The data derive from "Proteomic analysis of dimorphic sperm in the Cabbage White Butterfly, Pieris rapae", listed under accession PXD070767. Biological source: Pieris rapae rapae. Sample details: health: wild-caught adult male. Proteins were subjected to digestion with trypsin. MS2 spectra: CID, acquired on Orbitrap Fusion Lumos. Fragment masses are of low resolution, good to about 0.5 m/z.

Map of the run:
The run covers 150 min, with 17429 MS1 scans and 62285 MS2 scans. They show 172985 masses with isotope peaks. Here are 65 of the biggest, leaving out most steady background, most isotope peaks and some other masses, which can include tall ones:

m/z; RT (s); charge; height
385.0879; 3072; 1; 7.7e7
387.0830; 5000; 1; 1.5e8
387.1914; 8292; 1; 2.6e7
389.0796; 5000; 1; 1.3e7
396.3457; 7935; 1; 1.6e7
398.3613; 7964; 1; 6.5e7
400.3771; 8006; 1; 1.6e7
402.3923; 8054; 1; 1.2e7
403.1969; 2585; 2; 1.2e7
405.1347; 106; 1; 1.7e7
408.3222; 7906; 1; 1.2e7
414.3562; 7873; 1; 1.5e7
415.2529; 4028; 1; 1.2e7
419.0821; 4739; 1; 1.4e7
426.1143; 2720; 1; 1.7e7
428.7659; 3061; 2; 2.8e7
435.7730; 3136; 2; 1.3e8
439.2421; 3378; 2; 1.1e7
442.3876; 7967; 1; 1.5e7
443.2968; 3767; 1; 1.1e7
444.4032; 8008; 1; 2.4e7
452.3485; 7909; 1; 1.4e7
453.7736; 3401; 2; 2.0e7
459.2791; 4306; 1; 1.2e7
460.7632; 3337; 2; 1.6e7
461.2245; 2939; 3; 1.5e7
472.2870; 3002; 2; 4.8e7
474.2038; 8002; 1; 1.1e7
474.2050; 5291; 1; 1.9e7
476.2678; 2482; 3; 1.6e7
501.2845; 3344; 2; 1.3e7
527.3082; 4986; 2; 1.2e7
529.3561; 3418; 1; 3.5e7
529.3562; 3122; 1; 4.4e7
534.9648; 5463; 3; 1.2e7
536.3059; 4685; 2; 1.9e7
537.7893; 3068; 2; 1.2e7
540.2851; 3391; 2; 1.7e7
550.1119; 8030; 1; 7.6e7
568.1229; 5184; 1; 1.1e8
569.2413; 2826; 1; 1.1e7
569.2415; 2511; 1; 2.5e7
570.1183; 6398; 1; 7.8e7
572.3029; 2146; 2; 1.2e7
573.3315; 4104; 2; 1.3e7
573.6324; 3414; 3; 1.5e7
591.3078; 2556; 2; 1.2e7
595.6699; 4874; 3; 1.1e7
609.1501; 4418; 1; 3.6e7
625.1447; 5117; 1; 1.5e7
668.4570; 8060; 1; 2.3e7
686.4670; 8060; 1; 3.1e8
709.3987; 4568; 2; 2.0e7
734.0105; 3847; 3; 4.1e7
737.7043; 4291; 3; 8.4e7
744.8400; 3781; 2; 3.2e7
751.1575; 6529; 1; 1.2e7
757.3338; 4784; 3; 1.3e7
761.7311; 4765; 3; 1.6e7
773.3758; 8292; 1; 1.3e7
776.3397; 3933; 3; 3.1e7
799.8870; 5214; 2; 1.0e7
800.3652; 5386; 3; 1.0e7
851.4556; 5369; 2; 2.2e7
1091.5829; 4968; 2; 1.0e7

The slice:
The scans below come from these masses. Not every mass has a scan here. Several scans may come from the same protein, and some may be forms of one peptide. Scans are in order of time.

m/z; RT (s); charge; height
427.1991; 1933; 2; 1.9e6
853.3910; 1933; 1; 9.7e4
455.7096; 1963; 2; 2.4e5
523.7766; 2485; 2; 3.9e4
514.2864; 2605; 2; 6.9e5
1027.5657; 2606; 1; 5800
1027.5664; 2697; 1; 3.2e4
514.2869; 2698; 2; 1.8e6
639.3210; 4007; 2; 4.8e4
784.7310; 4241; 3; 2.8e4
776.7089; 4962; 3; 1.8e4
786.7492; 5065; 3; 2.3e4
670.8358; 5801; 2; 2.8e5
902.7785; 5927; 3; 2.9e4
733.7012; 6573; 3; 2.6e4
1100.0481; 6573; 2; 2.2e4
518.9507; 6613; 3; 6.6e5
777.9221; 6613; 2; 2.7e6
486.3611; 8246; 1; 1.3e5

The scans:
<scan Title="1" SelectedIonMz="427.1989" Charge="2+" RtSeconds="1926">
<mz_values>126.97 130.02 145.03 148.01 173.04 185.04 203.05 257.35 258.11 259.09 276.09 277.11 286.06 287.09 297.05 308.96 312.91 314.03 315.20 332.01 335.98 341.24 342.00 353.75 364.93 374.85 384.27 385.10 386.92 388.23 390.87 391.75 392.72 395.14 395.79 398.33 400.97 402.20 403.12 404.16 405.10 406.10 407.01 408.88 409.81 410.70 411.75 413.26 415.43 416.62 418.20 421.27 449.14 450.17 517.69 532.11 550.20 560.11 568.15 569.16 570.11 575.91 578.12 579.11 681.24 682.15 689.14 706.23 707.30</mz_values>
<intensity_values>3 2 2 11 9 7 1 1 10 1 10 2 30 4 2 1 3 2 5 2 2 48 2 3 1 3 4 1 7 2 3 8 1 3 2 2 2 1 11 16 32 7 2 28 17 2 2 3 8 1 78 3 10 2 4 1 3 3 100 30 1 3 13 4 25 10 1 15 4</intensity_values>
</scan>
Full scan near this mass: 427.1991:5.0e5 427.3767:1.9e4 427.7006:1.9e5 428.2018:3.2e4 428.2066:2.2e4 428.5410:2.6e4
Interpreted peaks: y1 +E (148.01); y2 +K (276.09); y3 +E (405.10); y4 +Y (568.15); y5 +I (681.24); y5^2 (341.24); b2 +GD (173.04); b3 +I (286.06); b4 +Y (449.14); b5 +E (578.12); b6 +K (706.23); b5-H2O (560.11); a3 or y2-H2O (258.11); p-H2O^2 (418.20); y3 13C (406.10); b4 13C (450.17); y4 13C (569.16); b5 13C (579.11); y5 13C (682.15); b6 13C (707.30)
Peptide: GDIYEKE
Estimated probability: 99%
Other contenders: n/a
Source protein: Uncharacterized protein (PMACD_LOCUS2881, A0A821NLR2, Pieris macdunnoughi)

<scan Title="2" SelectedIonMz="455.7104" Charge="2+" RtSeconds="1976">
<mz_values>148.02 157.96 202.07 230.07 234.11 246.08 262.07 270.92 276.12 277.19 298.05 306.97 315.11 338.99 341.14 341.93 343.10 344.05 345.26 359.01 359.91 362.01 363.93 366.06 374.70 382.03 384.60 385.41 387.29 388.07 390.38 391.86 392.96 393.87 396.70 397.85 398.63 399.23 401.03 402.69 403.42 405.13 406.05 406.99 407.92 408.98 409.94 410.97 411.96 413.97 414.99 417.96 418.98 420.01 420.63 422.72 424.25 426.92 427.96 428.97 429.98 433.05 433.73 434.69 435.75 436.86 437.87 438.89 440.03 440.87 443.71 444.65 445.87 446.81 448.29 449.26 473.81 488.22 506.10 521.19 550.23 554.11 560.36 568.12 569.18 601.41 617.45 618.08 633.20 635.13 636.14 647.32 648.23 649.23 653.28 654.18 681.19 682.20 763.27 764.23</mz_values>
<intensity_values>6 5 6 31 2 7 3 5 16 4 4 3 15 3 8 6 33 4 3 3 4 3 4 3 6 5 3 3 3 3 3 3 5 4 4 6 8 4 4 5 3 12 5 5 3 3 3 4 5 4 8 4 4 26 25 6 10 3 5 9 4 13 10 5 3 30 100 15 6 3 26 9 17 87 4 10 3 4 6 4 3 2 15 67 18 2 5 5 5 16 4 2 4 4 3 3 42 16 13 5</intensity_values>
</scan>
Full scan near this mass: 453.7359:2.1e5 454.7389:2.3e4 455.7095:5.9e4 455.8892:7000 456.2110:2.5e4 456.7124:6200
Compared with scan 1, this peptide measures about 57.02 Da heavier. Shared peaks include scan 1's y1, y2, y3, y4, y5 and y5^2. Moved by the same mass: that scan's b2 to 230.07, b3 to 343.10, b4 to 506.10, b5 to 635.13, b6 to 763.27.
Interpreted peaks: y1 +E (148.02); y2 +K (276.12); y3 +E (405.13); y4 +Y (568.12); y5 +I (681.19); y5^2 (341.14); b2 +[+57.0215]-GD (230.07); b3 +I (343.10); b4 +Y (506.10); b5 +E (635.13); b6 +K (763.27); a2 (202.07); a3 (315.11); p-H2O^2 (446.81); y4 13C (569.18); b5 13C (636.14); y5 13C (682.20); b6 13C (764.23)
Peptide: [+57.0215]-GDIYEKE
Estimated probability: 70%
Other contenders: n/a
Source protein: Uncharacterized protein (PMACD_LOCUS2881, A0A821NLR2, Pieris macdunnoughi), if the peptide is right

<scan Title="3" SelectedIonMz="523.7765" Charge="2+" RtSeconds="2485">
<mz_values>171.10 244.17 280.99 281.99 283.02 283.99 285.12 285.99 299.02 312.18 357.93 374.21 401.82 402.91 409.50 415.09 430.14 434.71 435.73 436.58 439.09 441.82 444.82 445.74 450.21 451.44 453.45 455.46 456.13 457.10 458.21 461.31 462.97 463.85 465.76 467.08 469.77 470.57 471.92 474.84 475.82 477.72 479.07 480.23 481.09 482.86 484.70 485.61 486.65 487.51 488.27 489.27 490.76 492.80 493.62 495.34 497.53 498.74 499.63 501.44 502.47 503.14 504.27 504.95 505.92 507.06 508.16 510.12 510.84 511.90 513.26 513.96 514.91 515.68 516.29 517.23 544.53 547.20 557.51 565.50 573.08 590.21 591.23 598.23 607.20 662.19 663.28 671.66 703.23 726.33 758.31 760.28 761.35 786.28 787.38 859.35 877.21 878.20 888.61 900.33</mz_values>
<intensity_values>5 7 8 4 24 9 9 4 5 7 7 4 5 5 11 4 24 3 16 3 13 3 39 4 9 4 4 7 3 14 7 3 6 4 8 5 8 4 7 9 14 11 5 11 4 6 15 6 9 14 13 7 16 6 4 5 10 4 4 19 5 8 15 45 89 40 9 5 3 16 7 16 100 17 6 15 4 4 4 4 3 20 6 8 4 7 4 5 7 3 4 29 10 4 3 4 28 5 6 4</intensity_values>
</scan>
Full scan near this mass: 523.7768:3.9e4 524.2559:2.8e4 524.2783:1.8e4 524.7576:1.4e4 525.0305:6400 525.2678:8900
Interpreted peaks: y3 +LNK (374.21); y4 +E (503.14); y5 +S (590.21); y6 +L (703.23); y7 +G (760.28); y8^2 +Q (444.82); y9^2 +A (480.23); b5 (457.10); b8 +SEL (786.28); b9 +N (900.33); b5-H2O (439.09); p-H2O^2 (514.91); y5 13C (591.23); y7 13C (761.35)
Peptide: SAQGLSELNK
Estimated probability: 99%
Other contenders: n/a
Source protein: Elongation factor 1-beta (PMACD_LOCUS4017, A0A821PP60, Pieris macdunnoughi)

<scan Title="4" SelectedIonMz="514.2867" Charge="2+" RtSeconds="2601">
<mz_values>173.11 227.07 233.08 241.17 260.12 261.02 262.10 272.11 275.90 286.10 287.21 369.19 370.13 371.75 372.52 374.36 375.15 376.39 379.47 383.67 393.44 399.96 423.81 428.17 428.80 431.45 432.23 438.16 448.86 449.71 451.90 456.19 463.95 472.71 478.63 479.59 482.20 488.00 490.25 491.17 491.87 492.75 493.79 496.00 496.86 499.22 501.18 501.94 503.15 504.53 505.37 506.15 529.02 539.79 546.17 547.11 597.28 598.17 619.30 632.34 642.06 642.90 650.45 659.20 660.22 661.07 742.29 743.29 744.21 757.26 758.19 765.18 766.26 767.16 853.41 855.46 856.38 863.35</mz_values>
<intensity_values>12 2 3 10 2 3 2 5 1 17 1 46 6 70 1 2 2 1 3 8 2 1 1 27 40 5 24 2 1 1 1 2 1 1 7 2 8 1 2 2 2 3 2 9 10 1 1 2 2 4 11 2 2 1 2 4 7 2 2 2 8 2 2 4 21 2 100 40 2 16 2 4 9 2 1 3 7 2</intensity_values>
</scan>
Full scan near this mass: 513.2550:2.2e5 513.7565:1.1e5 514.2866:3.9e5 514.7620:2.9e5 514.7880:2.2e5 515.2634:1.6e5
Interpreted peaks: y3 +GHR (369.19); y4 +I (482.20); y6 +PY (742.29); y6^2 (371.75); y7 +I (855.46); y7^2 (428.17); b2 +TA (173.11); b3 +I (286.10); b6 +PYI (659.20); p-H2O^2 (505.37); y3 13C (370.13); y6 13C (743.29)
Peptide: TAIPYIGHR
Estimated probability: 99%
Other contenders: n/a
Source protein: Uncharacterized protein (PMACD_LOCUS2881, A0A821NLR2, Pieris macdunnoughi)

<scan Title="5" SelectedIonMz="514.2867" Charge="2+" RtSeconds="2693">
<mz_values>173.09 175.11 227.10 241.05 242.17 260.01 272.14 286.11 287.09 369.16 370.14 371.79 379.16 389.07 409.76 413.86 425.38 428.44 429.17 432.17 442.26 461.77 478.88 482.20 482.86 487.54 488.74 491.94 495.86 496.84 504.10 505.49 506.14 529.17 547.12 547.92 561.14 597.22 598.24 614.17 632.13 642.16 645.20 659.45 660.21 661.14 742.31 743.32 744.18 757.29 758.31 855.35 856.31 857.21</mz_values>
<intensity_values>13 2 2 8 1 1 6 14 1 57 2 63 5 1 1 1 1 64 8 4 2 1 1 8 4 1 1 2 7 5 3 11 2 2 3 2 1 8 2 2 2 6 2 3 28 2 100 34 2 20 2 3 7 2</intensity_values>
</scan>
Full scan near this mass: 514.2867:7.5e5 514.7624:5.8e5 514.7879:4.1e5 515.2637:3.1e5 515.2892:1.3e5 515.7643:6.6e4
Same precursor as scan 4, but 2 min later. The peaks in common include scan 4's b3, b6, y3, y4, y6, y6^2, y7 and y7^2.
Interpreted peaks: y3 +GHR (369.16); y4 +I (482.20); y6 +PY (742.31); y6^2 (371.79); y7 +I (855.35); y7^2 (428.44); b2 +TA (173.09); b3 +I (286.11); b6 +PYI (659.45); b5-NH3 (529.17); p-H2O^2 (505.49); y3 13C (370.14); y6 13C (743.32)
Peptide: TAIPYIGHR
Estimated probability: 99%
Other contenders: n/a
Source protein: Uncharacterized protein (PMACD_LOCUS2881, A0A821NLR2, Pieris macdunnoughi)

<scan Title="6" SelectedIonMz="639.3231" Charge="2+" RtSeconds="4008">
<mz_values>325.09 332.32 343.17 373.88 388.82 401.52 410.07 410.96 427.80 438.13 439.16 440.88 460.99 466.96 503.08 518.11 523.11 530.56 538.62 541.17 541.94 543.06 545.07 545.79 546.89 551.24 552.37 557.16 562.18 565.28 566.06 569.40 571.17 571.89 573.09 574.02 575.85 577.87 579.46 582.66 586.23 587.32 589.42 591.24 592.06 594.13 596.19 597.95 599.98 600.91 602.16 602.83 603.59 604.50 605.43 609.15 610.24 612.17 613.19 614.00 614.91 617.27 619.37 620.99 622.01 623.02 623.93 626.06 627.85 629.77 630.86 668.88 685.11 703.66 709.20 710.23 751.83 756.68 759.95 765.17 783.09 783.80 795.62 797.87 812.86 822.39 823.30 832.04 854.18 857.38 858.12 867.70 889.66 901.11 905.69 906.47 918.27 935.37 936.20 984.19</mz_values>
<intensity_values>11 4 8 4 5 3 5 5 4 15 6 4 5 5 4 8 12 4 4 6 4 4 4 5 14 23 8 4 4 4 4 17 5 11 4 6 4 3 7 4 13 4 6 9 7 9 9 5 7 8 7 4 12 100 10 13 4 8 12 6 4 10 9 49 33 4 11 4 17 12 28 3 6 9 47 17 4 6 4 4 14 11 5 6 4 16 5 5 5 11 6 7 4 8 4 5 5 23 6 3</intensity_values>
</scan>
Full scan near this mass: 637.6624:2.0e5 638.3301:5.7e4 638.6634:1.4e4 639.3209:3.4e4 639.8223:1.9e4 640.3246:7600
Interpreted peaks: y5 (523.11); y7 +GE (709.20); y8 +L (822.39); y9 +L (935.37); b3 +ENV (343.17); b5 +LL (569.40); b3-H2O (325.09); b4-H2O (438.13); b5-H2O (551.24); b6-NH3 (609.15); b6-NH3 13C (610.24); y7 13C (710.23); y8 13C (823.30); y9 13C (936.20)
Peptide: ENVLLGEGDGFK
Estimated probability: 85%
Other contenders: n/a
Source protein: Medium-chain specific acyl-CoA dehydrogenase, mitochondrial (PIBRA_LOCUS14268, A0A9P0TVT1, Pieris brassicae)

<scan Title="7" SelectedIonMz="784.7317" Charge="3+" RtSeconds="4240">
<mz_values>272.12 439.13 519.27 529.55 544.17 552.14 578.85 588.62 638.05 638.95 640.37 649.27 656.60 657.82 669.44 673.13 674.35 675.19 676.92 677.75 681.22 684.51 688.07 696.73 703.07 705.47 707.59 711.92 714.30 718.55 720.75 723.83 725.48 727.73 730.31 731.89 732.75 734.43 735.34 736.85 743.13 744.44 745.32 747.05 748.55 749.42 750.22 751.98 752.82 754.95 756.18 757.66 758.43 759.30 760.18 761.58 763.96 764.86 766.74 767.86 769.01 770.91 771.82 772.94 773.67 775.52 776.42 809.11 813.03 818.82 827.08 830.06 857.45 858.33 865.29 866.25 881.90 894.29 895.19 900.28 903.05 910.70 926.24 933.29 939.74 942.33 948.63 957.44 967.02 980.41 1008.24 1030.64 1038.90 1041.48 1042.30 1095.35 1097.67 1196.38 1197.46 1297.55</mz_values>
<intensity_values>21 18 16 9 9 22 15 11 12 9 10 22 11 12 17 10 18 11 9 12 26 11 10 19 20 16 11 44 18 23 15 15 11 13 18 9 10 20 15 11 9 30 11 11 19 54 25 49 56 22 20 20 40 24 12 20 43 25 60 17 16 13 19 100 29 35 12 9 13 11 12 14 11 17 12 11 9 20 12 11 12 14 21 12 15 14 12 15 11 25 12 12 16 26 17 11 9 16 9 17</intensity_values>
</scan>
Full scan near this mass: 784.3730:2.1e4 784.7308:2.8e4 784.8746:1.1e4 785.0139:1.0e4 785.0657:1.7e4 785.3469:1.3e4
Interpreted peaks: y3 +YEK (439.13); y4 +L (552.14); y5 +Q[+0.9840] (681.22); y7 +AL (865.29); y8 +D (980.41); y10 +SE (1196.38); y11 +T (1297.55); y11^2 (649.27); b10 (942.33); b12^2 +LT (578.85); b15^2 +SED (744.44); b19^2 (957.44); b20^2 +Y (1038.90); y10 13C (1197.46)
Peptide: LDKGPATSATLTSEDALQ[+0.9840]LYEK
Estimated probability: 85%
Other contenders: n/a
Source protein: Pyruvate dehydrogenase E1 component subunit alpha (PIBRA_LOCUS11076, A0A9P0XHB5, Pieris brassicae)

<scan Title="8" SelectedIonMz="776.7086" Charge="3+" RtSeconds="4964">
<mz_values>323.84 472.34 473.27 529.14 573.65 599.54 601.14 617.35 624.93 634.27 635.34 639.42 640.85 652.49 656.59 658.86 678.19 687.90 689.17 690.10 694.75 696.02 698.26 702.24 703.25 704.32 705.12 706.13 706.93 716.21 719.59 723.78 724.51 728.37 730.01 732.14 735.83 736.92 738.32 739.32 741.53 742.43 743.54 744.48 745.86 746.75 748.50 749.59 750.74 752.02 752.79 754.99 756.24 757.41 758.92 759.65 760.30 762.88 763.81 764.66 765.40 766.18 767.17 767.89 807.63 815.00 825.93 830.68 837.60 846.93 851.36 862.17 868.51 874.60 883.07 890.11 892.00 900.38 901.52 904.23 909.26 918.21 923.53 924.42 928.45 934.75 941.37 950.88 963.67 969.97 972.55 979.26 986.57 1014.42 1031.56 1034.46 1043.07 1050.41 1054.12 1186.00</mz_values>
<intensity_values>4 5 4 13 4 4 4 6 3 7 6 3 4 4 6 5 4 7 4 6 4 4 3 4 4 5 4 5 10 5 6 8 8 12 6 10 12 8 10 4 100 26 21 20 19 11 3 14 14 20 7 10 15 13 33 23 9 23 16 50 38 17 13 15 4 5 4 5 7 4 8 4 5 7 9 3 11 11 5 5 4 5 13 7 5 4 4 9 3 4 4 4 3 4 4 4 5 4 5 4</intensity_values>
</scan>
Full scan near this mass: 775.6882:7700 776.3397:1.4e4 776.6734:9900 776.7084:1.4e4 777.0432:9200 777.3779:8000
Interpreted peaks: y4 (472.34); y6 +EY (764.66); b6 (529.14); b11 (1031.56); y16^2 or b9-NH3 (900.38)
Peptide: AATDAVQIFGGNGFNTEYPVEK
Estimated probability: 90%
Other contenders: n/a
Source protein: Medium-chain specific acyl-CoA dehydrogenase, mitochondrial (PIBRA_LOCUS14268, A0A9P0TVT1, Pieris brassicae)

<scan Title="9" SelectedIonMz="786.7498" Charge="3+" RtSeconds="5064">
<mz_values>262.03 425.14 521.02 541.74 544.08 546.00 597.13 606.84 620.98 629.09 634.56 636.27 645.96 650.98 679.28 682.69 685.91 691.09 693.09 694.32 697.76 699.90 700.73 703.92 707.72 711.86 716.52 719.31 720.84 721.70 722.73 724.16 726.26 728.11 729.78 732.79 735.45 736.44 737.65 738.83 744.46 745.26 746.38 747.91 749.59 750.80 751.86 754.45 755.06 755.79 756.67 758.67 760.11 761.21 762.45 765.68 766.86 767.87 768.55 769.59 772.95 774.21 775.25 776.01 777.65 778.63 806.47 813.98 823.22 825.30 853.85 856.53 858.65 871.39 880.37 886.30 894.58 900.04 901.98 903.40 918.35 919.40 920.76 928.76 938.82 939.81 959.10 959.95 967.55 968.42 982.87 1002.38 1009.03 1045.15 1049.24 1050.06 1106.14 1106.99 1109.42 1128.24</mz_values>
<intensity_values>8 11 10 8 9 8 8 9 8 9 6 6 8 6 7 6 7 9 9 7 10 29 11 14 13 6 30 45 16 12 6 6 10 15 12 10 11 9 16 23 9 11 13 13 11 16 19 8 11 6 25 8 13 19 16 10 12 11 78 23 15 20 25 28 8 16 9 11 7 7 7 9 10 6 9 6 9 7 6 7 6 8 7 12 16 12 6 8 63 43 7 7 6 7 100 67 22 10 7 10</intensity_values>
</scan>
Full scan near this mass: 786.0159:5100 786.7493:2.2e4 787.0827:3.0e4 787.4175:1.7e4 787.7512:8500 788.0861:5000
Interpreted peaks: y9 (871.39); y15^2 (719.31); y16^2 +V (768.55); y21^2 (967.55); y22^2 +Y (1049.24); b2 +NF (262.03); b3 +Y (425.14); b15^2 (744.46); b16^2 +G (772.95); b6-NH3 (636.27)
Peptide: NFYGGNGIVGAQVPLGAGLAFAHK
Estimated probability: 98%
Other contenders: n/a
Source protein: Pyruvate dehydrogenase E1 component subunit alpha (PIBRA_LOCUS11076, A0A9P0XHB5, Pieris brassicae)

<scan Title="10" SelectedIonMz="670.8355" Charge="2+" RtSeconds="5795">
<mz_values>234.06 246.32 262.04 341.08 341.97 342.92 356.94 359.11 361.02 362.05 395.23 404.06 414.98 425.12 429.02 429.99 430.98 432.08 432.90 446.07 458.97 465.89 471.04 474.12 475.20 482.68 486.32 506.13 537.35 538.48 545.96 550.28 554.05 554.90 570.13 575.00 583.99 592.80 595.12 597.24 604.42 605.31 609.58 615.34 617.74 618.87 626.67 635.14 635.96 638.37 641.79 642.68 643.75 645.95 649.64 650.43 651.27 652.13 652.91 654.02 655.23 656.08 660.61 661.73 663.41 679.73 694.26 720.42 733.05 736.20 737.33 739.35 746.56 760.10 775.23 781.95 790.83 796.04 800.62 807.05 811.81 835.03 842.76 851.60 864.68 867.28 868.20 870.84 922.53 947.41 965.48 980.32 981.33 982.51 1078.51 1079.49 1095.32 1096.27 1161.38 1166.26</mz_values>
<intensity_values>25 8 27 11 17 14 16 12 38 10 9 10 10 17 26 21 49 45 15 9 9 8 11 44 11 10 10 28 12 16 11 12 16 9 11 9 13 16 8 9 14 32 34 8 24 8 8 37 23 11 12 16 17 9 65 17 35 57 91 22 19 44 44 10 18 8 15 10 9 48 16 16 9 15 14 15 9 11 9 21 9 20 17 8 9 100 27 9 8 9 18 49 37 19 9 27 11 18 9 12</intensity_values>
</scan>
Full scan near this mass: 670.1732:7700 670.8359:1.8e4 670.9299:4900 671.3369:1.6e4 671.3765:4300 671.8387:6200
Interpreted peaks: y3 +LAR (359.11); y4 +F (506.13); y6 +DD (736.20); y7 +M (867.28); y8 +L (980.32); y9 +V (1079.49); b2 +[+57.0215]-GF (262.04); b3 +V (361.02); b4 +L (474.12); b5 +M (605.31); b9 (1095.32); y3-H2O (341.08); a2 (234.06); b3 13C (362.05); b4 13C (475.20); y6 13C (737.33); y7 13C (868.20); y8 13C (981.33)
Peptide: [+57.0215]-GFVLMDDFLAR
Estimated probability: 70%
Other contenders: n/a
Source protein: Uncharacterized protein (PMACD_LOCUS2881, A0A821NLR2, Pieris macdunnoughi), if the peptide is right

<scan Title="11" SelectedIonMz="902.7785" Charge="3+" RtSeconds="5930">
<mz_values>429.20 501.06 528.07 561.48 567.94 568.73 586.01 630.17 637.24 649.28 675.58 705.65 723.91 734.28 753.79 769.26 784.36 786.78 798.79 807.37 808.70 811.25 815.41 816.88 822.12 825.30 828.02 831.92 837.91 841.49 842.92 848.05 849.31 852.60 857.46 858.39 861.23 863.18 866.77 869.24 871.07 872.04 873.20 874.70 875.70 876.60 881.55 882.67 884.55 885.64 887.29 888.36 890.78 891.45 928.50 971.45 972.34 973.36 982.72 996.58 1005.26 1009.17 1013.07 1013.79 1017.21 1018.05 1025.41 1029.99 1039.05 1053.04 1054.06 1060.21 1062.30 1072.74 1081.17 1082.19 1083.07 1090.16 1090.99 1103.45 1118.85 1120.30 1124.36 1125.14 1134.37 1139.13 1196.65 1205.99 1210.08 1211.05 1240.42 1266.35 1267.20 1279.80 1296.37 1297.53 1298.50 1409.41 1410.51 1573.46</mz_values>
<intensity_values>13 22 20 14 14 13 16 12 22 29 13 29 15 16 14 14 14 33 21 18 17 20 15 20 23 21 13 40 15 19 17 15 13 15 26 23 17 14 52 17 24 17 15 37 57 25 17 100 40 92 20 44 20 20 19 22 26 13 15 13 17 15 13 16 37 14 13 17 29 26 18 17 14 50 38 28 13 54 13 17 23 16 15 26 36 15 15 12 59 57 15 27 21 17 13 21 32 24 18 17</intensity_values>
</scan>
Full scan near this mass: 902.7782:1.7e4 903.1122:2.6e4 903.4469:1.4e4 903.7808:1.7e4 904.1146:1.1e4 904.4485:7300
Interpreted peaks: y4 (501.06); y5 +E (630.17); y7 +NL (857.46); y8 +N (971.45); y9 +Y (1134.37); y10 +Y (1297.53); y17^2 (1013.07); y19^2 +GP (1090.16); b5 (528.07); b8 +GPE (811.25); b11 +ELA (1124.36); b13 +GD (1296.37); b14 +I (1409.41); b15^2 +Y (786.78); b19^2 (1039.05); b20^2 +E (1103.45); b22^2 +NV (1210.08); b23^2 +I (1266.35); b4 or y7^2 (429.20)
Peptide: VEAEVGPEELAGDIYYNNLENVIR
Estimated probability: 99%
Other contenders: n/a
Source protein: a variant or close relative of Pyruvate dehydrogenase E1 component subunit alpha (PIBRA_LOCUS11076, A0A9P0XHB5, Pieris brassicae)

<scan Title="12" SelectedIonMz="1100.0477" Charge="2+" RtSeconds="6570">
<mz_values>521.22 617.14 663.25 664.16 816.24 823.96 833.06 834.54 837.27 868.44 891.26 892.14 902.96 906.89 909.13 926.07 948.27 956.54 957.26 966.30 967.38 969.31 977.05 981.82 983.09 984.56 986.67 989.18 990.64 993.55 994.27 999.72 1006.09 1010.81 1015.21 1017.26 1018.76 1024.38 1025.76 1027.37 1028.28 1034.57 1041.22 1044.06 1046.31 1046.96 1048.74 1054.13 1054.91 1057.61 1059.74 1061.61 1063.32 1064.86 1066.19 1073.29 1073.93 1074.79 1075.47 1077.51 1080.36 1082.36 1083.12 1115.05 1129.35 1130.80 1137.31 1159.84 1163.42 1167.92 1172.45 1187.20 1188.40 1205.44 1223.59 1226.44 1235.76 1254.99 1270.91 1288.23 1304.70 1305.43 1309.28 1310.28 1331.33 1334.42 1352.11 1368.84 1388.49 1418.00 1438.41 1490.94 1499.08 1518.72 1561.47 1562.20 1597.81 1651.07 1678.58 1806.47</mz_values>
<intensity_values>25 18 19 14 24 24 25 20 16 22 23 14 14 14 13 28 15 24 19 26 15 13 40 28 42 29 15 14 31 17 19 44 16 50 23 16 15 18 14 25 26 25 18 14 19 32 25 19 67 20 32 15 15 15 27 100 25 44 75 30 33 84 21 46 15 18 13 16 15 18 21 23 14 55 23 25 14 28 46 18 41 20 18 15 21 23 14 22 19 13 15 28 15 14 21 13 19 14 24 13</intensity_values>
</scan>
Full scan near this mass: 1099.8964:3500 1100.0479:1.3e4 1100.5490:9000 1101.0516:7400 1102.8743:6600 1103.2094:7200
Interpreted peaks: y4 (521.22); y6 +AA (663.25); y8 +DI (891.26); y9 +V (990.64); y10 +S (1077.51); y11 +Q (1205.44); y12 +V (1304.70); b8 (994.27); b13-H2O (1518.72); y8 13C (892.14)
Peptide: IQDFEDFVQSVDIAAFNKI
Estimated probability: 90%
Other contenders: n/a
Source protein: Elongation factor 1-beta (PMACD_LOCUS4017, A0A821PP60, Pieris macdunnoughi)

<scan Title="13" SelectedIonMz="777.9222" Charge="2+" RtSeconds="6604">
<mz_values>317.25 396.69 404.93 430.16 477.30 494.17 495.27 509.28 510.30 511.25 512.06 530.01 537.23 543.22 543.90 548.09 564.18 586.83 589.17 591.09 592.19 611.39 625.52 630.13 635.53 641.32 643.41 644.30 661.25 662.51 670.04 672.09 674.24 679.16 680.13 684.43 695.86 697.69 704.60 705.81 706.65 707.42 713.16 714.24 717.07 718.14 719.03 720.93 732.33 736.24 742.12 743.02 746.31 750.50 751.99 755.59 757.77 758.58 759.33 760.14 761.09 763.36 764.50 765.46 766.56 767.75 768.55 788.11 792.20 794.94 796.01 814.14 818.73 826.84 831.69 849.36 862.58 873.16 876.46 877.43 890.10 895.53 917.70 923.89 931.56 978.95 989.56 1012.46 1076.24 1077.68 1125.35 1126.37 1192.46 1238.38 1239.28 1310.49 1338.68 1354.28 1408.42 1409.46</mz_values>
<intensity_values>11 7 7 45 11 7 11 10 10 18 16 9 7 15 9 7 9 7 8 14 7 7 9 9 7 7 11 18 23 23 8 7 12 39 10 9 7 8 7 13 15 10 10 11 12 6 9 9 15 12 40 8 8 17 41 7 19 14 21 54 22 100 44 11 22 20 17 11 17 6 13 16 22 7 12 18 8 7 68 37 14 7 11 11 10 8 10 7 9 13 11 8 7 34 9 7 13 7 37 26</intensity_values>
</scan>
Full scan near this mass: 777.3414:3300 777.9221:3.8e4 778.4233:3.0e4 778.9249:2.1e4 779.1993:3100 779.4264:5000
Interpreted peaks: y4 (430.16); y5 +L (543.22); y7 +GY (763.36); y8 +I (876.46); y9 +L (989.56); y9^2 (495.27); y12 +FDS (1338.68); b6 (679.16); b7 +I (792.20); b8 +G (849.36); b9 +Y (1012.46); b10 +L (1125.35); b11 +I (1238.38); y7-NH3 (746.31); b5-H2O (548.09); b6 13C (680.13); y7 13C (764.50); y8 13C (877.43); b10 13C (1126.37); b11 13C (1239.28)
Peptide: SEFDSLIGYLIAVK
Estimated probability: 99%
Other contenders: n/a
Source protein: Uncharacterized protein (PIBRA_LOCUS4269, A0A9P0X9Y2, Pieris brassicae)

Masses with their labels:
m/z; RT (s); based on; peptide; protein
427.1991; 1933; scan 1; GDIYEKE; Uncharacterized protein (A0A821NLR2)
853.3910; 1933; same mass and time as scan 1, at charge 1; GDIYEKE; Uncharacterized protein (A0A821NLR2)
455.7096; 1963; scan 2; [+57.0215]-GDIYEKE (uncertain); Uncharacterized protein (A0A821NLR2), if the peptide is right
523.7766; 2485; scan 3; SAQGLSELNK; Elongation factor 1-beta (A0A821PP60)
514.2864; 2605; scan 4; TAIPYIGHR; Uncharacterized protein (A0A821NLR2)
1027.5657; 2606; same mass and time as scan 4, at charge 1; TAIPYIGHR; Uncharacterized protein (A0A821NLR2)
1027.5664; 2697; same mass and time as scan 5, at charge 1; TAIPYIGHR; Uncharacterized protein (A0A821NLR2)
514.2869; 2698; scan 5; TAIPYIGHR; Uncharacterized protein (A0A821NLR2)
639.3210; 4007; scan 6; ENVLLGEGDGFK; Medium-chain specific acyl-CoA dehydrogenase, mitochondrial (A0A9P0TVT1)
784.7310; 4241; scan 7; LDKGPATSATLTSEDALQ[+0.9840]LYEK; Pyruvate dehydrogenase E1 component subunit alpha (A0A9P0XHB5)
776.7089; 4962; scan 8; AATDAVQIFGGNGFNTEYPVEK; Medium-chain specific acyl-CoA dehydrogenase, mitochondrial (A0A9P0TVT1)
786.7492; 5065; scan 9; NFYGGNGIVGAQVPLGAGLAFAHK; Pyruvate dehydrogenase E1 component subunit alpha (A0A9P0XHB5)
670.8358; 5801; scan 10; [+57.0215]-GFVLMDDFLAR (uncertain); Uncharacterized protein (A0A821NLR2), if the peptide is right
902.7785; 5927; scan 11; VEAEVGPEELAGDIYYNNLENVIR; a variant or close relative of Pyruvate dehydrogenase E1 component subunit alpha (A0A9P0XHB5)
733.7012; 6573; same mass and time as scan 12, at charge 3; IQDFEDFVQSVDIAAFNKI; Elongation factor 1-beta (A0A821PP60)
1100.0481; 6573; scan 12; IQDFEDFVQSVDIAAFNKI; Elongation factor 1-beta (A0A821PP60)
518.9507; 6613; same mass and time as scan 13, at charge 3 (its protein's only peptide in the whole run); SEFDSLIGYLIAVK; Uncharacterized protein (A0A9P0X9Y2) (rests on one peptide)
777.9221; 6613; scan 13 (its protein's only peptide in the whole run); SEFDSLIGYLIAVK; Uncharacterized protein (A0A9P0X9Y2) (rests on one peptide)
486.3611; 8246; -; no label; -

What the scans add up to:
- Scans 1, 4 and 5: 2 peptides of Uncharacterized protein (PMACD_LOCUS2881, A0A821NLR2, Pieris macdunnoughi). These scans cover residues 220-235 of its 235 residues. Scans 2 and 10 may belong here too.
- Scans 3 and 12: 2 peptides of Elongation factor 1-beta (PMACD_LOCUS4017, A0A821PP60, Pieris macdunnoughi). These scans cover residues 8-17 and 203-221 of its 221 residues.
- Scans 6 and 8: 2 peptides of Medium-chain specific acyl-CoA dehydrogenase, mitochondrial (PIBRA_LOCUS14268, A0A9P0TVT1, Pieris brassicae). These scans cover residues 260-271 and 368-389 of its 424 residues.
- Scans 7, 9 and 11: 3 peptides of Pyruvate dehydrogenase E1 component subunit alpha (PIBRA_LOCUS11076, A0A9P0XHB5, Pieris brassicae) or of its close relatives.